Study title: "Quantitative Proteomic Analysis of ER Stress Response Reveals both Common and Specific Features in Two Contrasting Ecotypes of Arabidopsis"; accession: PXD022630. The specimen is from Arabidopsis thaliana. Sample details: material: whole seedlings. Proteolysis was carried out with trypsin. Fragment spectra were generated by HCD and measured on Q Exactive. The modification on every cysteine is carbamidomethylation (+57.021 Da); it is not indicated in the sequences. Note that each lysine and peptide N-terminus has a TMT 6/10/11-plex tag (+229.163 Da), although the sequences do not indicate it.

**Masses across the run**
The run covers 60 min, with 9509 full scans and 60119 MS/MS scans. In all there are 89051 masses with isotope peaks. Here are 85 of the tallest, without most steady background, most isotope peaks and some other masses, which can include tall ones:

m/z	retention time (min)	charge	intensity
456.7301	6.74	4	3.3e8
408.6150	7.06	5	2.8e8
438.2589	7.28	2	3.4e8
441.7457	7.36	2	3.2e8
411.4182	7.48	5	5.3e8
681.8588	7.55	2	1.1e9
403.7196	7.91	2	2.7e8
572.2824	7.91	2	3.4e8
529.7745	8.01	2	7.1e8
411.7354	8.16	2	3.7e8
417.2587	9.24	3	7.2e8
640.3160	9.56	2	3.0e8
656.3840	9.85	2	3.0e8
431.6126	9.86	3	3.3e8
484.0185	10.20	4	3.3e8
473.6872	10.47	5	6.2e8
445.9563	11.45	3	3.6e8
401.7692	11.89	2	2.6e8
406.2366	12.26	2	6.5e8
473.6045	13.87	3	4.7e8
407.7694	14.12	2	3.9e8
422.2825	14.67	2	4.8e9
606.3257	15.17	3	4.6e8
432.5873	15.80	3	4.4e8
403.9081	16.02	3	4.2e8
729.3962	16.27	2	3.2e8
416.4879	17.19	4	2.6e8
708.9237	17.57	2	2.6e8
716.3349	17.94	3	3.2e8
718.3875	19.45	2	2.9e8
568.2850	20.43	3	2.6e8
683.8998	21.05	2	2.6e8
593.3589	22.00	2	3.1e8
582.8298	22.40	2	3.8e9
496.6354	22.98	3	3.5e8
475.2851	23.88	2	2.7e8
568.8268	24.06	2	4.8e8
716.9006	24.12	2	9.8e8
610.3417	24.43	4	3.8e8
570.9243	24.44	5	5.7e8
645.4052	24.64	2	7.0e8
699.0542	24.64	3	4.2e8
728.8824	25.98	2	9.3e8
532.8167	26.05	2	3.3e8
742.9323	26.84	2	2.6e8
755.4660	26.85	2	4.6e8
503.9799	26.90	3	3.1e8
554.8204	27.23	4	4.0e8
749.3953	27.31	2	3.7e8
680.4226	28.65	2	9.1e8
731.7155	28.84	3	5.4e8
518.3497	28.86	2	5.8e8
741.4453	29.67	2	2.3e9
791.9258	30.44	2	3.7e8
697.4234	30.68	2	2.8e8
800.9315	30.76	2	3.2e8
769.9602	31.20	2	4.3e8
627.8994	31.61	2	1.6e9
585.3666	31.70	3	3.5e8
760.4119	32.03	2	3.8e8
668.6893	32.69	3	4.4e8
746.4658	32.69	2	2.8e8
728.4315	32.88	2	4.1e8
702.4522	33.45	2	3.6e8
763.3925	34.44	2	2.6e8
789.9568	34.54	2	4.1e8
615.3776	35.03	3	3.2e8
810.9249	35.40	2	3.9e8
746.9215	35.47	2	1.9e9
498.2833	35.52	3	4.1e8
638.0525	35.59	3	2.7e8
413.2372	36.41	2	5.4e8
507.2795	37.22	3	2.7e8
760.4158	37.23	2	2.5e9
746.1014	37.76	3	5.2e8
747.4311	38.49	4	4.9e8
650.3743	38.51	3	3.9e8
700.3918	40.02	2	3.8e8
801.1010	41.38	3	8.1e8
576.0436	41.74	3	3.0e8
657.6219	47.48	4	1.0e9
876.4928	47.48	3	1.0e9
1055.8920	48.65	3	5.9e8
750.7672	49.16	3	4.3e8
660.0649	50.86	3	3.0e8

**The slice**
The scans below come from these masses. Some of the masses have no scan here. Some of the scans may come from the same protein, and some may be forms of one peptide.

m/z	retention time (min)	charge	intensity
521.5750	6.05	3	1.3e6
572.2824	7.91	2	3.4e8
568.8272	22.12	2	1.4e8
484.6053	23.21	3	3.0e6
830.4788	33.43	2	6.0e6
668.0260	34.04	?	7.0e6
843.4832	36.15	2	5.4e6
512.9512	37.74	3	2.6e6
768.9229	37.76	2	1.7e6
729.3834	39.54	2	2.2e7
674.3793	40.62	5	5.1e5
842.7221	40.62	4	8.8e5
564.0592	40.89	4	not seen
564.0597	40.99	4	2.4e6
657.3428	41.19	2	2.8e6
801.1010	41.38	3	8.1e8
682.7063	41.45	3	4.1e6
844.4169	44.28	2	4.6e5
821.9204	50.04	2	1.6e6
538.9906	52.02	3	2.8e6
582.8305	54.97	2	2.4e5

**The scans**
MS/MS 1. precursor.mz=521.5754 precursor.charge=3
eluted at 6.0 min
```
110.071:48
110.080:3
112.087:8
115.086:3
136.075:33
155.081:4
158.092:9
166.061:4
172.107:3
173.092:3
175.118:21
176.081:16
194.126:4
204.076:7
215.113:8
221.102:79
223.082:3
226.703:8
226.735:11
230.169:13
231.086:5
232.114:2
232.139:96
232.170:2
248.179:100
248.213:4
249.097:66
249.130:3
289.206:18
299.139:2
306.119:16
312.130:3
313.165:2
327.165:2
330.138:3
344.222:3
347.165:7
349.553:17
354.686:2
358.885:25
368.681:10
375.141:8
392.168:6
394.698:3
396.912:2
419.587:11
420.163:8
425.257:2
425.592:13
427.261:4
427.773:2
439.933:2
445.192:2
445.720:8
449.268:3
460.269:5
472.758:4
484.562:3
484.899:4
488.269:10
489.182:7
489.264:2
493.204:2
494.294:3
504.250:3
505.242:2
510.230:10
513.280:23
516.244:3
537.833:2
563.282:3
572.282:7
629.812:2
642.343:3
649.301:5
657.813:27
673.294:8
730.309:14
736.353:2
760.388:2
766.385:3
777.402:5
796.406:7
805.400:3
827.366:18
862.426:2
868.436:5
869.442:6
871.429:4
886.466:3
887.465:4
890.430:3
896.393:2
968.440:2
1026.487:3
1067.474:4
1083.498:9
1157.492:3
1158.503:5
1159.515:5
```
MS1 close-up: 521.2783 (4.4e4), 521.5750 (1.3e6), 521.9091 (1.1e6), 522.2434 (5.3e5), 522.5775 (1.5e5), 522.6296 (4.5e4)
Fragment annotation: 110.07 = imm H, 112.09 = imm R-NH3, 136.08 = imm Y, 158.09 = y1-NH3, 175.12 = y1, 215.11 = y2-NH3, 230.17 = intact tag, 232.14 = y2, 330.14 = y3-NH3, 347.17 = y3, 368.68 = b5^2, 445.72 = b7^2, 493.20 = y4-NH3, 510.23 = y4, 673.29 = y5, 730.31 = y6, 736.35 = b5, 827.37 = y7, 862.43 = a7, 890.43 = b7, 896.39 = y8
Ranking:
1. EHGNS(-18.01)PGYYDGR: 0.45
2. E(-18.01)HGNSPGYYDGR: 0.40
Localization is not certain.
From: Ribulose bisphosphate carboxylase small subunit 1A, chloroplastic (RBCS-1A, P10795)

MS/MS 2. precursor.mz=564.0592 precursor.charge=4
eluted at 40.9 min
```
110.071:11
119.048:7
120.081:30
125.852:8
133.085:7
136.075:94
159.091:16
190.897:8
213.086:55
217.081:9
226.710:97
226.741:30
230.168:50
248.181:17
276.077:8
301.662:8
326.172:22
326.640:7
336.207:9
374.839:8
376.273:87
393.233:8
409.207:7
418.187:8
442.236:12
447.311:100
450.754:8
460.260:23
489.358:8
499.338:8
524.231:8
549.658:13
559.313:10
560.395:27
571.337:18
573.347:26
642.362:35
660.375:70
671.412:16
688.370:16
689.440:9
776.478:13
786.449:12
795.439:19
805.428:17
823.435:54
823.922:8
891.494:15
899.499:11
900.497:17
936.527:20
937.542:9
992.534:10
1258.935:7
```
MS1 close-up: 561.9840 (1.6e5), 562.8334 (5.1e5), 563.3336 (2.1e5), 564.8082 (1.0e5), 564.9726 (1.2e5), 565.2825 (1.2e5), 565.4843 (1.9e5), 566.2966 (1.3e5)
Fragment annotation: 136.08 = imm Y, 213.09 = int(PD), 217.08 = int(TD), 230.17 = intact tag, 326.17 = int(LPD), 376.27 = y1, 447.31 = y2, 460.26 = b2, 560.40 = y3, 573.35 = b3, 642.36 = b4-H2O, 660.38 = b4, 689.44 = y4, 776.48 = y5, 795.44 = a5, 805.43 = b5-H2O, 823.44 = b5, 891.49 = y6, 936.53 = b6, 937.54 = b6 isotope, 992.53 = y7
Ranking:
1. ETLSYLPDLTDSELAK: 0.99
From: Ribulose bisphosphate carboxylase small subunit 1A, chloroplastic (RBCS-1A, P10795)

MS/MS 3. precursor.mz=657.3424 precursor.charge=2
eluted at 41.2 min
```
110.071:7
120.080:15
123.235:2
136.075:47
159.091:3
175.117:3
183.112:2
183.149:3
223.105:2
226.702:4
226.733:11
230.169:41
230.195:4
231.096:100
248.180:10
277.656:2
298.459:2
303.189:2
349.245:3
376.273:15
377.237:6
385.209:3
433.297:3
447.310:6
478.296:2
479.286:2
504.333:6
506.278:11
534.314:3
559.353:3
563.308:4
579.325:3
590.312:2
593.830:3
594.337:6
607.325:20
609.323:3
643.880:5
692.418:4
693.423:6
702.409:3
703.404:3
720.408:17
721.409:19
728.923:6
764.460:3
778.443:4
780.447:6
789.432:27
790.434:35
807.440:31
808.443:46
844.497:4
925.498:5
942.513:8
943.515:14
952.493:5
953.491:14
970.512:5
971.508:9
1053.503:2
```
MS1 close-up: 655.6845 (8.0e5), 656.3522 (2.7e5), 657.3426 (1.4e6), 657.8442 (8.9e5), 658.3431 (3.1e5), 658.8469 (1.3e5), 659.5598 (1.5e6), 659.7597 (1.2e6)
Fragment annotation: 120.08 = imm F, 136.08 = imm Y, 230.17 = intact tag, 231.10 = y2, 349.25 = a1, 377.24 = b1, 506.28 = b2, 579.33 = a3, 607.33 = b3, 692.42 = a4, 720.41 = b4, 789.43 = b5-H2O, 807.44 = b5, 952.49 = b6-H2O
Ranking:
1. FETLSYLPD: 0.99
From: Ribulose bisphosphate carboxylase small subunit 1A, chloroplastic (RBCS-1A, P10795) (or a close relative)

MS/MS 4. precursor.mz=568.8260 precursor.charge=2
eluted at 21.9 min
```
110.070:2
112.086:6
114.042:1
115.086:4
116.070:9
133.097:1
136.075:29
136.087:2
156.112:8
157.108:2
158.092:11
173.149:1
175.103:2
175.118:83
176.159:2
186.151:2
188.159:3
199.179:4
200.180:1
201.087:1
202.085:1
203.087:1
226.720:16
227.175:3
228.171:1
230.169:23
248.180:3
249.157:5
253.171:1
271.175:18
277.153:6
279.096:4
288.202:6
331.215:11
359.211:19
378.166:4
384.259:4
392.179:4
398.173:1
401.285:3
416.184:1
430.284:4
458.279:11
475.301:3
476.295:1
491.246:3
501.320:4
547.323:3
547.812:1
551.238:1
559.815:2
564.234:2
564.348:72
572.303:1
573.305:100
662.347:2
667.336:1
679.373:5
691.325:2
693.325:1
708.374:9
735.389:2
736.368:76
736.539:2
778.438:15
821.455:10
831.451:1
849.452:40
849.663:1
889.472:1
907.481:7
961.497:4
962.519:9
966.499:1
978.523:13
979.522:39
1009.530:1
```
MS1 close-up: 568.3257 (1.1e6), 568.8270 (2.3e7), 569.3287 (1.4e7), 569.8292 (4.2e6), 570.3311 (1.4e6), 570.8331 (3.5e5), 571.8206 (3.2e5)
Fragment annotation: 112.09 = imm R-NH3, 136.08 = imm Y, 157.11 = y1-H2O, 158.09 = y1-NH3, 175.12 = y1, 199.18 = int(LL-CO), 200.18 = int(LL-CO) isotope, 227.18 = int(LL), 230.17 = intact tag, 249.16 = int(YL-CO), 271.18 = y2-NH3, 277.15 = int(YL), 279.10 = int(DY), 288.20 = y2, 331.22 = a1, 359.21 = b1, 378.17 = int(VDY), 384.26 = y3-NH3, 392.18 = int(DYL), 401.29 = y3, 430.28 = a2, 458.28 = b2, 491.25 = int(VDYL), 547.32 = y4-NH3, 564.35 = y4, 573.31 = b3, 662.35 = y5-NH3, 679.37 = y5, 708.37 = a4, 736.37 = b4, 778.44 = y6, 821.46 = a5, 849.45 = b5
Ranking:
1. EVDYLLR: 0.50
2. EVDYLIR: 0.50
The I/L forms fit the peaks equally well.
From: Ribulose bisphosphate carboxylase small subunit 1A, chloroplastic (RBCS-1A, P10795) (or a close relative)

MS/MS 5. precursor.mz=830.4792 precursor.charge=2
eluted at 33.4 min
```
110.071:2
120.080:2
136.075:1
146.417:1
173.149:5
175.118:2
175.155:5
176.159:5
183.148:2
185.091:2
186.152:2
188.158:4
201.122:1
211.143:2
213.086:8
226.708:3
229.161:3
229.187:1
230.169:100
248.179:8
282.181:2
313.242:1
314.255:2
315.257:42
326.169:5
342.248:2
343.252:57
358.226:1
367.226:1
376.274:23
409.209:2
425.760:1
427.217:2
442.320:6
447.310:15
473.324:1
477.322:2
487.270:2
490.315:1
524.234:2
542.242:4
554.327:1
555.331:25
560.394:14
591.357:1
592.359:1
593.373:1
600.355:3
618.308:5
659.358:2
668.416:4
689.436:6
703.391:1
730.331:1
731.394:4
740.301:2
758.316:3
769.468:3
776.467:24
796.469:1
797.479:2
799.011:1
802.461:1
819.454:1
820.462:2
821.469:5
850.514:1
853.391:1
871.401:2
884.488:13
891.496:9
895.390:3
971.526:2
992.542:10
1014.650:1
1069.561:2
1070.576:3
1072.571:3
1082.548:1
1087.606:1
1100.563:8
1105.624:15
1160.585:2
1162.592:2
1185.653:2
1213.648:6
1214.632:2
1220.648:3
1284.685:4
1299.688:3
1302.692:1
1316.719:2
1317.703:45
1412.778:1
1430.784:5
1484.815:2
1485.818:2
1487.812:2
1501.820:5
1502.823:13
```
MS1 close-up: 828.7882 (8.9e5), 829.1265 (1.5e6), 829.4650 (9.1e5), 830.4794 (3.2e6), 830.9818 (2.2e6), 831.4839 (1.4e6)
Against scan 2, the neutral mass is about 593.26 Da lighter. Shared peaks include scan 2's y1, y2, y3, y4, y5, y6 and y7.
Fragment annotation: 185.09 = int(PD-CO), 213.09 = int(PD), 230.17 = intact tag, 315.26 = a1, 326.17 = int(PDL), 343.25 = b1, 376.27 = y1, 427.22 = int(PDLT), 447.31 = y2, 542.24 = int(PDLTD), 555.33 = b3, 560.39 = y3, 659.36 = y10^2, 668.42 = b4, 689.44 = y4, 769.47 = b5, 776.47 = y5, 821.47 = p-H2O^2, 884.49 = b6, 891.50 = y6, 971.53 = b7, 992.54 = y7, 1072.57 = a8, 1082.55 = b8-H2O, 1087.61 = y8-H2O, 1100.56 = b8, 1105.62 = y8, 1185.65 = a9, 1213.65 = b9, 1214.63 = b9 isotope, 1220.65 = y9, 1284.69 = b10, 1299.69 = y10-H2O, 1317.70 = y10
Ranking:
1. LPDLTDSELAK: 0.99
From: Ribulose bisphosphate carboxylase small subunit 1A, chloroplastic (RBCS-1A, P10795)

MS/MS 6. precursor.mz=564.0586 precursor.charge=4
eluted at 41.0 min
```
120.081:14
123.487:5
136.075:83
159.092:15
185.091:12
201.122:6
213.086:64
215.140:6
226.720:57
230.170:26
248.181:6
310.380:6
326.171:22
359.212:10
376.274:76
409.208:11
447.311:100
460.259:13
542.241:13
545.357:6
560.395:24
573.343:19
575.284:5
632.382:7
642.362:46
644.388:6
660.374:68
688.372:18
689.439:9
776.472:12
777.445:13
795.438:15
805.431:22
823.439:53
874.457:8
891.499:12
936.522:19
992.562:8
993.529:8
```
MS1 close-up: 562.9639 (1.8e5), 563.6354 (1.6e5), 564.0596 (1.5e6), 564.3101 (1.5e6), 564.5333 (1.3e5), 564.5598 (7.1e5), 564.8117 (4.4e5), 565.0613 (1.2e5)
Same precursor as scan 2 and at about the same time. The peaks in common include that scan's b5, b6, y1, y2, y3, y4, y5 and y6.
Fragment annotation: 136.08 = imm Y, 185.09 = int(PD-CO), 201.12 = int(LS), 213.09 = int(PD), 215.14 = int(TL), 230.17 = intact tag, 326.17 = int(LPD), 359.21 = b1, 376.27 = y1, 447.31 = y2, 460.26 = b2, 542.24 = int(PDLTD), 560.40 = y3, 573.34 = b3, 632.38 = a4, 642.36 = b4-H2O, 660.37 = b4, 689.44 = y4, 776.47 = y5, 795.44 = a5, 805.43 = b5-H2O, 823.44 = b5, 891.50 = y6, 936.52 = b6
Ranking:
1. ETLSYLPDLTDSELAK: 0.99
From: Ribulose bisphosphate carboxylase small subunit 1A, chloroplastic (RBCS-1A, P10795)

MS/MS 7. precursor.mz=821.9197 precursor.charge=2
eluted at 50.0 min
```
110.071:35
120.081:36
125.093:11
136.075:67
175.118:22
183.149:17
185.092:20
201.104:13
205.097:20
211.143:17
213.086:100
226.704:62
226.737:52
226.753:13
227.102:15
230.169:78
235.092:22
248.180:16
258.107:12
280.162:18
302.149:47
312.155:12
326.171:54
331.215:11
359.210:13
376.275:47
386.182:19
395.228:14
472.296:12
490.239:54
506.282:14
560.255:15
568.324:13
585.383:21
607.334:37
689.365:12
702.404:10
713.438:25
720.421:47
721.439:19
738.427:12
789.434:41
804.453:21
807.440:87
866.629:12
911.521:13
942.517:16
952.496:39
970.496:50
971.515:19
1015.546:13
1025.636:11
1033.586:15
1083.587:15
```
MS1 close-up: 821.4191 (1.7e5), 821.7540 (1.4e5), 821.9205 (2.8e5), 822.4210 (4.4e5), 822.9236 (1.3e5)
Against scan 3, this peptide measures about 329.15 Da heavier. Shared peaks include that scan's b2, b3, b4 and b5. Moved by the same mass: that scan's y2 to 560.26 (y5 here).
Fragment annotation: 120.08 = imm F, 136.08 = imm Y, 230.17 = intact tag, 235.09 = y2, 326.17 = int(LPD), 506.28 = b2, 560.26 = y5, 607.33 = b3, 702.40 = b4-H2O, 720.42 = b4, 789.43 = b5-H2O, 807.44 = b5, 942.52 = a6, 952.50 = b6-H2O, 970.50 = b6, 971.52 = b6 isotope, 1083.59 = b7
Ranking:
1. FETLSYLPDLTD: 0.99
From: Ribulose bisphosphate carboxylase small subunit 1A, chloroplastic (RBCS-1A, P10795) (or a close relative)

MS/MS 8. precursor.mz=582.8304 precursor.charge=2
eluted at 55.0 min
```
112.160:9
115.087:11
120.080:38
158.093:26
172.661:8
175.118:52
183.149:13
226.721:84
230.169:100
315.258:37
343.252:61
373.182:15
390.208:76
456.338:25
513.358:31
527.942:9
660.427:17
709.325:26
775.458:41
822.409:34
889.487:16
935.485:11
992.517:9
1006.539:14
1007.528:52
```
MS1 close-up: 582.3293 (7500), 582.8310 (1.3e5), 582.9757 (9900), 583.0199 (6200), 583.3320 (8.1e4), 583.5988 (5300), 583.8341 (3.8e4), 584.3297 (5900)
Fragment annotation: 120.08 = imm F, 158.09 = y1-NH3, 175.12 = y1, 230.17 = intact tag, 315.26 = a1, 343.25 = b1, 373.18 = y3-NH3, 390.21 = y3, 456.34 = b2, 513.36 = b3, 660.43 = b4, 709.33 = y6, 775.46 = b5, 822.41 = y7, 889.49 = b6
Ranking:
1. IIGFDNTR: 0.99
From: Ribulose bisphosphate carboxylase small subunit 1A, chloroplastic (RBCS-1A, P10795) (or a close relative)

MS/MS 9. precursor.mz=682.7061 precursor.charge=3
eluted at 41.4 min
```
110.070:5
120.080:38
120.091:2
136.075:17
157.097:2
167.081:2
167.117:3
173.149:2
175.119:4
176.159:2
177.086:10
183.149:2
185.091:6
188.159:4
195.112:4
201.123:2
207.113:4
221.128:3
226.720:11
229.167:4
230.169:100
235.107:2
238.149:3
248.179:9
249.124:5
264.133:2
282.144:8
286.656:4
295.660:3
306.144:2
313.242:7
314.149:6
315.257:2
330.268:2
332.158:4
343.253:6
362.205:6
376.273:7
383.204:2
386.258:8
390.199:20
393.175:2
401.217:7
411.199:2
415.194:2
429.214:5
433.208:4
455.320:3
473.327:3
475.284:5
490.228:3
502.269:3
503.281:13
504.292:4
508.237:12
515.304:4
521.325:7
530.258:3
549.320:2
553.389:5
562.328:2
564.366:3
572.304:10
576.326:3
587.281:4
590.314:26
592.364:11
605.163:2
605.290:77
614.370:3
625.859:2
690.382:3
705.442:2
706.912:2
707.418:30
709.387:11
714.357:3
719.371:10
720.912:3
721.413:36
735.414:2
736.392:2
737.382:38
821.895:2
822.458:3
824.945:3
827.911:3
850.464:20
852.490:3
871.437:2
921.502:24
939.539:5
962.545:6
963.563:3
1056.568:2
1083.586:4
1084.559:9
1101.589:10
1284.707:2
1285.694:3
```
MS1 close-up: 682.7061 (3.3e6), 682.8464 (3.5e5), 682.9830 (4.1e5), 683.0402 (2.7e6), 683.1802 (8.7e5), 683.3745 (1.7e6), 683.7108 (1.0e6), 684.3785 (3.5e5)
Fragment annotation: 120.08 = imm F, 136.08 = imm Y, 157.10 = int(PS-CO), 167.08 = int(PS-H2O), 167.12 = int(PP-CO), 177.09 = y2, 185.09 = int(PS), 195.11 = int(PP), 201.12 = int(IS), 207.11 = int(SF-CO), 221.13 = int(FT-CO), 230.17 = intact tag, 235.11 = int(SF), 249.12 = int(FT), 264.13 = int(PPS-H2O), 282.14 = int(PPS), 306.14 = y3-H2O, 314.15 = int(PSF-H2O), 332.16 = int(PSF), 362.21 = a1, 390.20 = b1, 393.18 = y4-H2O, 429.21 = int(PPSF), 433.21 = int(PSFT), 455.32 = int(KP), 475.28 = a2, 490.23 = y5-H2O, 503.28 = b2, 504.29 = b2 isotope, 508.24 = y5, 521.33 = int(YK), 530.26 = int(PPSFT), 572.30 = b3-H2O, 587.28 = y6-H2O, 590.31 = b3, 592.36 = int(AYK), 605.29 = y6, 705.44 = int(IAYK), 709.39 = a4, 719.37 = b4-H2O, 721.41 = b8^2, 737.38 = b4, 850.46 = b5, 921.50 = b6, 962.55 = y7, 963.56 = y7 isotope, 1056.57 = a7, 1084.56 = b7
Ranking:
1. CISFIAYKPPSFTG: 0.99
From: Ribulose bisphosphate carboxylase small subunit 1A, chloroplastic (RBCS-1A, P10795)

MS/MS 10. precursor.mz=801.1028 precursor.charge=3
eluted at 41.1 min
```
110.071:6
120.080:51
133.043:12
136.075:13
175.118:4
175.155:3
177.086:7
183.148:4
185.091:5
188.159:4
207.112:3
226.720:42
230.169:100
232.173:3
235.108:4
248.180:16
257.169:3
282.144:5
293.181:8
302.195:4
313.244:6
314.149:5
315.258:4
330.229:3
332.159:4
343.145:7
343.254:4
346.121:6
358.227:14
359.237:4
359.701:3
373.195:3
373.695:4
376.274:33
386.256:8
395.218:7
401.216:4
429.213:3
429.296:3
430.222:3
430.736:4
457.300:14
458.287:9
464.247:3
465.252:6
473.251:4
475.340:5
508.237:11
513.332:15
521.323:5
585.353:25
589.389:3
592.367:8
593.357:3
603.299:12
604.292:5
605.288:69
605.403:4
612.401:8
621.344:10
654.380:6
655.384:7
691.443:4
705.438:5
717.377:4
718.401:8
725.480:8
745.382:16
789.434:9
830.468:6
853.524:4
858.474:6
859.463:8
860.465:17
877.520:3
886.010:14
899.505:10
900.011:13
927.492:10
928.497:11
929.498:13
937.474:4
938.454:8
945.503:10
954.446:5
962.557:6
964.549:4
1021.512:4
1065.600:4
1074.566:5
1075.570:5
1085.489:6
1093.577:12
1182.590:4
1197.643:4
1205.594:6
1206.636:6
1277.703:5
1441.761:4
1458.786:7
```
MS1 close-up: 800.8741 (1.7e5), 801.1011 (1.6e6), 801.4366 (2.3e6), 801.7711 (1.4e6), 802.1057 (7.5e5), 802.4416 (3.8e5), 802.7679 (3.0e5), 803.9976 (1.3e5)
Compared with scan 9, the neutral mass is about 355.19 Da heavier. The peaks in common include scan 9's y2, y5, y6 and y7. Shifted by that mass: scan 9's b1 to 745.38 (b4 here), b2 to 858.47 (b5 here), b3 to 945.50 (b6 here).
Fragment annotation: 120.08 = imm F, 133.04 = imm C(cam), 136.08 = imm Y, 177.09 = y2, 230.17 = intact tag, 282.14 = int(PPS), 314.15 = int(PSF-H2O), 330.23 = a1, 332.16 = int(PSF), 358.23 = b1, 429.21 = int(PPSF), 429.30 = a2, 457.30 = b2, 508.24 = y5, 585.35 = b3, 592.37 = int(AYK), 605.29 = y6, 705.44 = int(IAYK), 745.38 = b4, 830.47 = a5, 858.47 = b5, 927.49 = b6-H2O, 928.50 = b6-H2O isotope, 929.50 = b6-H2O 2nd isotope, 945.50 = b6, 962.56 = y7, 1074.57 = b7-H2O, 1075.57 = b7-H2O isotope
Ranking:
1. QVQCISFIAYKPPSFTG: 0.99
From: Ribulose bisphosphate carboxylase small subunit 1A, chloroplastic (RBCS-1A, P10795)

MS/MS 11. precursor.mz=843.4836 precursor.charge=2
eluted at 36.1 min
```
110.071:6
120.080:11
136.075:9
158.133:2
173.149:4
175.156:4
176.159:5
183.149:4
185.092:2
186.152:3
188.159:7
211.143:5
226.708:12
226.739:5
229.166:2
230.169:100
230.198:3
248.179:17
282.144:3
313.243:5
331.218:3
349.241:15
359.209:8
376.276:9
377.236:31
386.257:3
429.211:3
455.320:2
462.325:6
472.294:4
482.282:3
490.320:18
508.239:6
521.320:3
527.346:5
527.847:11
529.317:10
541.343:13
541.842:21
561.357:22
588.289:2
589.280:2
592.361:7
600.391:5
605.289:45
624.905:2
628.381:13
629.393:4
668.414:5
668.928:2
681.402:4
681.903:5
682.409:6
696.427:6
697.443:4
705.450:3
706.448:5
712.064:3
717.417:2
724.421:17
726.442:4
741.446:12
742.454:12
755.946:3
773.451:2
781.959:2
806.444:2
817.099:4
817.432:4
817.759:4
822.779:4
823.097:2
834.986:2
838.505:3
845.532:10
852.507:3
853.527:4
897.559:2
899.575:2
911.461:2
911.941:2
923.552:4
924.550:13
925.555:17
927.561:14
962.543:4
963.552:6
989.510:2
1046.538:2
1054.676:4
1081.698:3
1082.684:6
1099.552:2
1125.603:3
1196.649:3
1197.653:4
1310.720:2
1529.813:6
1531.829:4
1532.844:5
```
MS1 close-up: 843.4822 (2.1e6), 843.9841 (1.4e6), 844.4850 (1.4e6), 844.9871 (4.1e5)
Against scan 9, this peptide measures about 360.14 Da lighter. The peaks in common include scan 9's y5, y6 and y7. Moved by the same mass, divided by the ion's charge: scan 9's b4 to 377.24 (b1 here), b5 to 490.32 (b2 here), b6 to 561.36 (b3 here), b7 to 724.42 (b4 here), b8^2 to 541.34 (b5^2 here).
Fragment annotation: 120.08 = imm F, 136.08 = imm Y, 230.17 = intact tag, 282.14 = int(PPS), 349.24 = a1, 377.24 = b1, 429.21 = int(PPSF), 462.33 = a2, 490.32 = b2, 508.24 = y5, 541.34 = b5^2, 561.36 = b3, 592.36 = int(AYK), 605.29 = y6, 629.39 = b7-H2O^2, 681.90 = b8^2, 682.41 = b8^2 isotope, 696.43 = a4, 705.45 = int(IAYK), 724.42 = b4, 962.54 = y7, 1125.60 = y8, 1196.65 = y9, 1197.65 = y9 isotope
Ranking:
1. FIAYKPPSFTG: 0.99
From: Ribulose bisphosphate carboxylase small subunit 1A, chloroplastic (RBCS-1A, P10795)

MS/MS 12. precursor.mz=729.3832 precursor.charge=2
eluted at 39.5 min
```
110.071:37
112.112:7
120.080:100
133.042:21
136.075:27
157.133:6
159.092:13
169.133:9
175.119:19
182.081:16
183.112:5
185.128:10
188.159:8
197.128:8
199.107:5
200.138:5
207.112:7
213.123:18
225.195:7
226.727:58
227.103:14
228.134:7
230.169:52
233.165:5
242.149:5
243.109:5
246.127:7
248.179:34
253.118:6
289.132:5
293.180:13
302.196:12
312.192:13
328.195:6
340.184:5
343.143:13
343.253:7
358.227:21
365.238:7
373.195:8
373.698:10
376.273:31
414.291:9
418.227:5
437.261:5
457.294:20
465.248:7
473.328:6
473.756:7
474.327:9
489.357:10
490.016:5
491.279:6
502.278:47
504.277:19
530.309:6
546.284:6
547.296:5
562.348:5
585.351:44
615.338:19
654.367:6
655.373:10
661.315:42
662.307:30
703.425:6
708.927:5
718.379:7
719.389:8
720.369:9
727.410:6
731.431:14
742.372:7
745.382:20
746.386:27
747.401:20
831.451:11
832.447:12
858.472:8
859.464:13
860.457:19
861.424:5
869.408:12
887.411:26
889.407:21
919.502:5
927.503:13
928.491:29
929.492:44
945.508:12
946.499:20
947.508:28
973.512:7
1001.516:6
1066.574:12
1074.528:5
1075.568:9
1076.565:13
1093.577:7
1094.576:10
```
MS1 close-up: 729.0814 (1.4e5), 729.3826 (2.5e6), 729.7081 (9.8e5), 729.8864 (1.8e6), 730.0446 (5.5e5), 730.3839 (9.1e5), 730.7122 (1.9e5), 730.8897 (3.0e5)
Relative to scan 10, the neutral mass is about 943.53 Da lighter. Shared peaks include scan 10's b1, b2, b3, b4, b5 and b6.
Fragment annotation: 120.08 = imm F, 133.04 = imm C(cam), 136.08 = imm Y, 182.08 = y1, 230.17 = intact tag, 253.12 = y2, 358.23 = b1, 457.29 = b2, 585.35 = b3, 720.37 = p-H2O^2, 745.38 = b4, 858.47 = b5, 927.50 = b6-H2O, 928.49 = b6-NH3, 945.51 = b6, 1074.53 = b7-H2O, 1075.57 = b7-NH3
Ranking:
1. QVQCISFIAY: 0.99
From: Ribulose bisphosphate carboxylase small subunit 1A, chloroplastic (RBCS-1A, P10795) (or a close relative)

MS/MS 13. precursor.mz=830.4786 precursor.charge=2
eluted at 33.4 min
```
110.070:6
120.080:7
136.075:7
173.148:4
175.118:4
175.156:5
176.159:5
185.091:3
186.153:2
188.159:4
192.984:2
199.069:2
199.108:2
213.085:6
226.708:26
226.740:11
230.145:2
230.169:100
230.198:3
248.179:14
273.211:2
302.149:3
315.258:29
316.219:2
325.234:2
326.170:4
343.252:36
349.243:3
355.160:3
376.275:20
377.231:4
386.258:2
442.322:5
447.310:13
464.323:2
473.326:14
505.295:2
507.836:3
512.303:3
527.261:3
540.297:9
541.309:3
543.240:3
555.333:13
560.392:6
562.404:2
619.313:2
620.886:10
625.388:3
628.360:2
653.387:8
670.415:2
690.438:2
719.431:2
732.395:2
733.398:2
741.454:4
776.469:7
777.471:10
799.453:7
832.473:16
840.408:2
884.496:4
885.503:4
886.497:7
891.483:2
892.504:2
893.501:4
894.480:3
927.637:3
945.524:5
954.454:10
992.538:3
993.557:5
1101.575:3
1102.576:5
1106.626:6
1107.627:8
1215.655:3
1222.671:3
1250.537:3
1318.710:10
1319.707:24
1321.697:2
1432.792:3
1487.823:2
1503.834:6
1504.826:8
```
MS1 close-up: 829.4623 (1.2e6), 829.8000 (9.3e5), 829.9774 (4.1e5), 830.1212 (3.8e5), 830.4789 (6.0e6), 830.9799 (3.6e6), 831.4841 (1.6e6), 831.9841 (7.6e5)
Same precursor as scan 5 and at about the same time. The peaks in common include that scan's b3, b6, y1, y2, y3, y5, y6 and y7.
Fragment annotation: 230.17 = intact tag, 315.26 = a1, 326.17 = int(PDL), 343.25 = b1, 376.28 = y1, 447.31 = y2, 555.33 = b3, 560.39 = y3, 776.47 = y5, 884.50 = b6, 885.50 = b6 isotope, 891.48 = y6, 992.54 = y7
Ranking:
1. LPDLTDSELAK: 0.99
From: Ribulose bisphosphate carboxylase small subunit 1A, chloroplastic (RBCS-1A, P10795)

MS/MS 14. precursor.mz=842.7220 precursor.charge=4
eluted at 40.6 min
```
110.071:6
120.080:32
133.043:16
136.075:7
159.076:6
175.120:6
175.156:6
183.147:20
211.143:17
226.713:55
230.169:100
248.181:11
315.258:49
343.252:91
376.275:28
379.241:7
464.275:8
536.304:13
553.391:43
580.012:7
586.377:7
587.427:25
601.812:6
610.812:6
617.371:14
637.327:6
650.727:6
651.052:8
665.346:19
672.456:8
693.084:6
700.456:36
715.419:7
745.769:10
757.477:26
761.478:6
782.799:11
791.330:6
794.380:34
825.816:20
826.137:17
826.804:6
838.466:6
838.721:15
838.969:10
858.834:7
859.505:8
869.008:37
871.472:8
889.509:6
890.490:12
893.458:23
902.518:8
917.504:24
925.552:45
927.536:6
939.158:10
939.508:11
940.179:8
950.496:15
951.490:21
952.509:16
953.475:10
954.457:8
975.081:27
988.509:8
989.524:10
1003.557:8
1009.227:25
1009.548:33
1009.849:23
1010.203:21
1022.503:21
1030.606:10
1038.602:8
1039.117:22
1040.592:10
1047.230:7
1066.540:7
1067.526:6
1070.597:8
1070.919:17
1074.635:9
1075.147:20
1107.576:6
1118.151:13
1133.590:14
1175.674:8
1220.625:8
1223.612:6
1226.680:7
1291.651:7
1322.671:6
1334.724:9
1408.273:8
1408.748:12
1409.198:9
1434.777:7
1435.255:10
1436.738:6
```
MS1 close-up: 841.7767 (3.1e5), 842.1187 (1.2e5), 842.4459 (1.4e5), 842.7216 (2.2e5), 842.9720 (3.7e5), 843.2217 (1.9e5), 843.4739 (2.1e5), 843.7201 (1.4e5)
Fragment annotation: 120.08 = imm F, 133.04 = imm C(cam), 230.17 = intact tag, 315.26 = a1, 343.25 = b1, 376.28 = y1, 553.39 = b3, 586.38 = int(KEV), 617.37 = y9^3, 672.46 = a4, 693.08 = y11^3, 700.46 = b4, 715.42 = int(KEVE), 745.77 = y13^3, 757.48 = b5, 838.47 = p-NH3^4, 838.72 = p-NH3^4 isotope, 838.97 = p-NH3^4 2nd isotope, 869.01 = y8^2, 889.51 = a6, 917.50 = b6, 925.55 = y9^2, 939.16 = y18^3, 939.51 = y18^3 isotope, 975.08 = y10^2, 1009.23 = y20^3, 1009.55 = y20^3 isotope, 1030.61 = y11-NH3^2, 1039.12 = y11^2, 1074.64 = y12^2, 1075.15 = y12^2 isotope, 1118.15 = y13^2, 1133.59 = b8, 1175.67 = y14^2, 1220.63 = b9, 1291.65 = b10, 1334.72 = y17^2, 1408.27 = y18^2
Ranking:
1. LPLFGCTDSAQVLKEVEECKK: 0.98
From: Ribulose bisphosphate carboxylase small subunit 1A, chloroplastic (RBCS-1A, P10795) (or a close relative)

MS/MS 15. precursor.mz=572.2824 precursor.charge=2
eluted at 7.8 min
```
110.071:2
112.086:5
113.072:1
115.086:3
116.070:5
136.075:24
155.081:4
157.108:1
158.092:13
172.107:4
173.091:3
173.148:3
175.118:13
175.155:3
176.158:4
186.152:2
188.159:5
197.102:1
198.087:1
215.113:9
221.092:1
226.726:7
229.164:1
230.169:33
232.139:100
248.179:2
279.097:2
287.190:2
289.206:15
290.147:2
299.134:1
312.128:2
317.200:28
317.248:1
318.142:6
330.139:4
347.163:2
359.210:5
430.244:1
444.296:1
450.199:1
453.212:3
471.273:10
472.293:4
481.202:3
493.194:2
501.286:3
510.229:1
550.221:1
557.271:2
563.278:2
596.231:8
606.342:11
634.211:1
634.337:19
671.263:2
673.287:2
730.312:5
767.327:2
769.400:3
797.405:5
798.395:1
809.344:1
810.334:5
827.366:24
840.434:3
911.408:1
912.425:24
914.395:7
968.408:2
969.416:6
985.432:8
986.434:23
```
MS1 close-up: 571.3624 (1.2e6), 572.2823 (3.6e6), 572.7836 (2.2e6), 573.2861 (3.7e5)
Fragment annotation: 112.09 = imm R-NH3, 136.08 = imm Y, 155.08 = int(PG), 157.11 = y1-H2O, 158.09 = y1-NH3, 175.12 = y1, 215.11 = y2-NH3, 221.09 = int(GY), 230.17 = intact tag, 232.14 = y2, 279.10 = int(YD), 289.21 = a1, 317.20 = b1, 318.14 = int(PGY), 330.14 = y3-NH3, 347.16 = y3, 471.27 = b3, 481.20 = int(PGYY), 510.23 = y4, 563.28 = p-H2O^2, 596.23 = int(PGYYD), 606.34 = a4, 634.34 = b4, 673.29 = y5, 730.31 = y6, 769.40 = a5, 797.41 = b5, 798.40 = b5 isotope, 809.34 = y7-H2O, 810.33 = y7-NH3, 827.37 = y7, 912.43 = b6
Ranking:
1. SPGYYDGR: 0.99
From: Ribulose bisphosphate carboxylase small subunit 1A, chloroplastic (RBCS-1A, P10795)

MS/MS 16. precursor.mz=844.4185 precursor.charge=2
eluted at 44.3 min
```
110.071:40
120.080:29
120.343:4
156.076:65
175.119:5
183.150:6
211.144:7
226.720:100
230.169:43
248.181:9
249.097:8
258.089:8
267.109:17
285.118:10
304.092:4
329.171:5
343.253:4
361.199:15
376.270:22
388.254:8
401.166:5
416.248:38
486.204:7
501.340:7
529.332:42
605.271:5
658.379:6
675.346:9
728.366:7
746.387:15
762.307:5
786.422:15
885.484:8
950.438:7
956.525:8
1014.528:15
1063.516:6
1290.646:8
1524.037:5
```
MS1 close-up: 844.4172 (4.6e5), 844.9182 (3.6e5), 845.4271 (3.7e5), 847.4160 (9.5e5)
Fragment annotation: 110.07 = imm H, 120.08 = imm F, 156.08 = y1, 183.15 = int(IP-CO), 211.14 = int(IP), 230.17 = intact tag, 258.09 = int(PC), 267.11 = y2-H2O, 285.12 = y2, 388.25 = a1, 416.25 = b1, 486.20 = int(PCVE), 501.34 = a2, 529.33 = b2, 762.31 = int(PCVEFE), 786.42 = b4, 885.48 = b5, 1014.53 = b6, 1290.65 = b8
Ranking:
1. WIPCVEFELEH: 0.99
From: Ribulose bisphosphate carboxylase small subunit 1A, chloroplastic (RBCS-1A, P10795) (or a close relative)

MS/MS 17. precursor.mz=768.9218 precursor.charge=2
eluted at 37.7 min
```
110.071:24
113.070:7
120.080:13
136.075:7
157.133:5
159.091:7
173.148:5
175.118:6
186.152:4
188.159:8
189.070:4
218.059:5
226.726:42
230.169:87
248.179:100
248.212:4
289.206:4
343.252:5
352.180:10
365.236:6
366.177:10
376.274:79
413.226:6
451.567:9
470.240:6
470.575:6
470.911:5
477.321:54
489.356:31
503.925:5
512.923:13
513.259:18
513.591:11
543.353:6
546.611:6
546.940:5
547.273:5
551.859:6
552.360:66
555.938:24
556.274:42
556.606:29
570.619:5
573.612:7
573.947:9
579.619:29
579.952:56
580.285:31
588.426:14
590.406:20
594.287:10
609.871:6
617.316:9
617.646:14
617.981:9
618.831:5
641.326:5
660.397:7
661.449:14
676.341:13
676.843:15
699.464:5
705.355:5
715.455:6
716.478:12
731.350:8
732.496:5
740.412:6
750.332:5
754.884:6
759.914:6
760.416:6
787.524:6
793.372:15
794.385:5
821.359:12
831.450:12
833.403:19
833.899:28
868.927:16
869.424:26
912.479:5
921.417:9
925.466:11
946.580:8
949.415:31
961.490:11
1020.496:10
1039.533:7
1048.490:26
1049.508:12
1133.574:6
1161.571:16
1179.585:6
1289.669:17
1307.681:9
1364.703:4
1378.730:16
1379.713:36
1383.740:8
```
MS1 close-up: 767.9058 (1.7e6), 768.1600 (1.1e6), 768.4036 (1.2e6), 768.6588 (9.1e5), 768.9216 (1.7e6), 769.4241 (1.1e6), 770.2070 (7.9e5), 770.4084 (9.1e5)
Fragment annotation: 230.17 = intact tag, 376.27 = y1, 489.36 = y2, 588.43 = y3, 617.32 = y9-NH3^2, 699.46 = y4-NH3, 716.48 = y4, 750.33 = b5, 759.91 = p-H2O^2, 760.42 = p-NH3^2, 787.52 = y5, 793.37 = a6, 794.39 = a6 isotope, 821.36 = b6, 921.42 = a7, 949.42 = b7, 1020.50 = a8, 1048.49 = b8, 1049.51 = b8 isotope, 1133.57 = a9, 1161.57 = b9
Ranking:
1. GCTDSAQVLK: 0.99
From: Ribulose bisphosphate carboxylase small subunit 1A, chloroplastic (RBCS-1A, P10795) (or a close relative)

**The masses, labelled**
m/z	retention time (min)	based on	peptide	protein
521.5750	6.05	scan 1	EHGNS(-18.01)PGYYDGR (site uncertain)	RBCS-1A
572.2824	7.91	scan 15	SPGYYDGR	RBCS-1A
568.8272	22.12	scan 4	EVDYLLR (I or L uncertain)	RBCS-1A (or a close relative)
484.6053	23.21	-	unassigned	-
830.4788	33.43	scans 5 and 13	LPDLTDSELAK	RBCS-1A
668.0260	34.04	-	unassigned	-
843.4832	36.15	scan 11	FIAYKPPSFTG	RBCS-1A
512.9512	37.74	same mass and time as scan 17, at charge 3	GCTDSAQVLK	RBCS-1A (or a close relative)
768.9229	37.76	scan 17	GCTDSAQVLK	RBCS-1A (or a close relative)
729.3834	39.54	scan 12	QVQCISFIAY	RBCS-1A (or a close relative)
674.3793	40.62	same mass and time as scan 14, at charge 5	LPLFGCTDSAQVLKEVEECKK	RBCS-1A (or a close relative)
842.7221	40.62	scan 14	LPLFGCTDSAQVLKEVEECKK	RBCS-1A (or a close relative)
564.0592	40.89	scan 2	ETLSYLPDLTDSELAK	RBCS-1A
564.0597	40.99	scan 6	ETLSYLPDLTDSELAK	RBCS-1A
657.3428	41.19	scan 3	FETLSYLPD	RBCS-1A (or a close relative)
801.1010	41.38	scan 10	QVQCISFIAYKPPSFTG	RBCS-1A
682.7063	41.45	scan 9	CISFIAYKPPSFTG	RBCS-1A
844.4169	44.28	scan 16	WIPCVEFELEH	RBCS-1A (or a close relative)
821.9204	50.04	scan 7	FETLSYLPDLTD	RBCS-1A (or a close relative)
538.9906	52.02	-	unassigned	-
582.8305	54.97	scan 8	IIGFDNTR	RBCS-1A (or a close relative)

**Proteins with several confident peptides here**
- Scans 1, 2, 3, 4, 5, 6, 7, 8, 9, 10, 11, 12, 13, 14, 15, 16 and 17: 15 peptides of Ribulose bisphosphate carboxylase small subunit 1A, chloroplastic (RBCS-1A, P10795). These scans cover residues 67-90, 93-103, 109-120, 127-147 and 156-180 of its 180 residues. 8 of the peptides could also come from a close relative.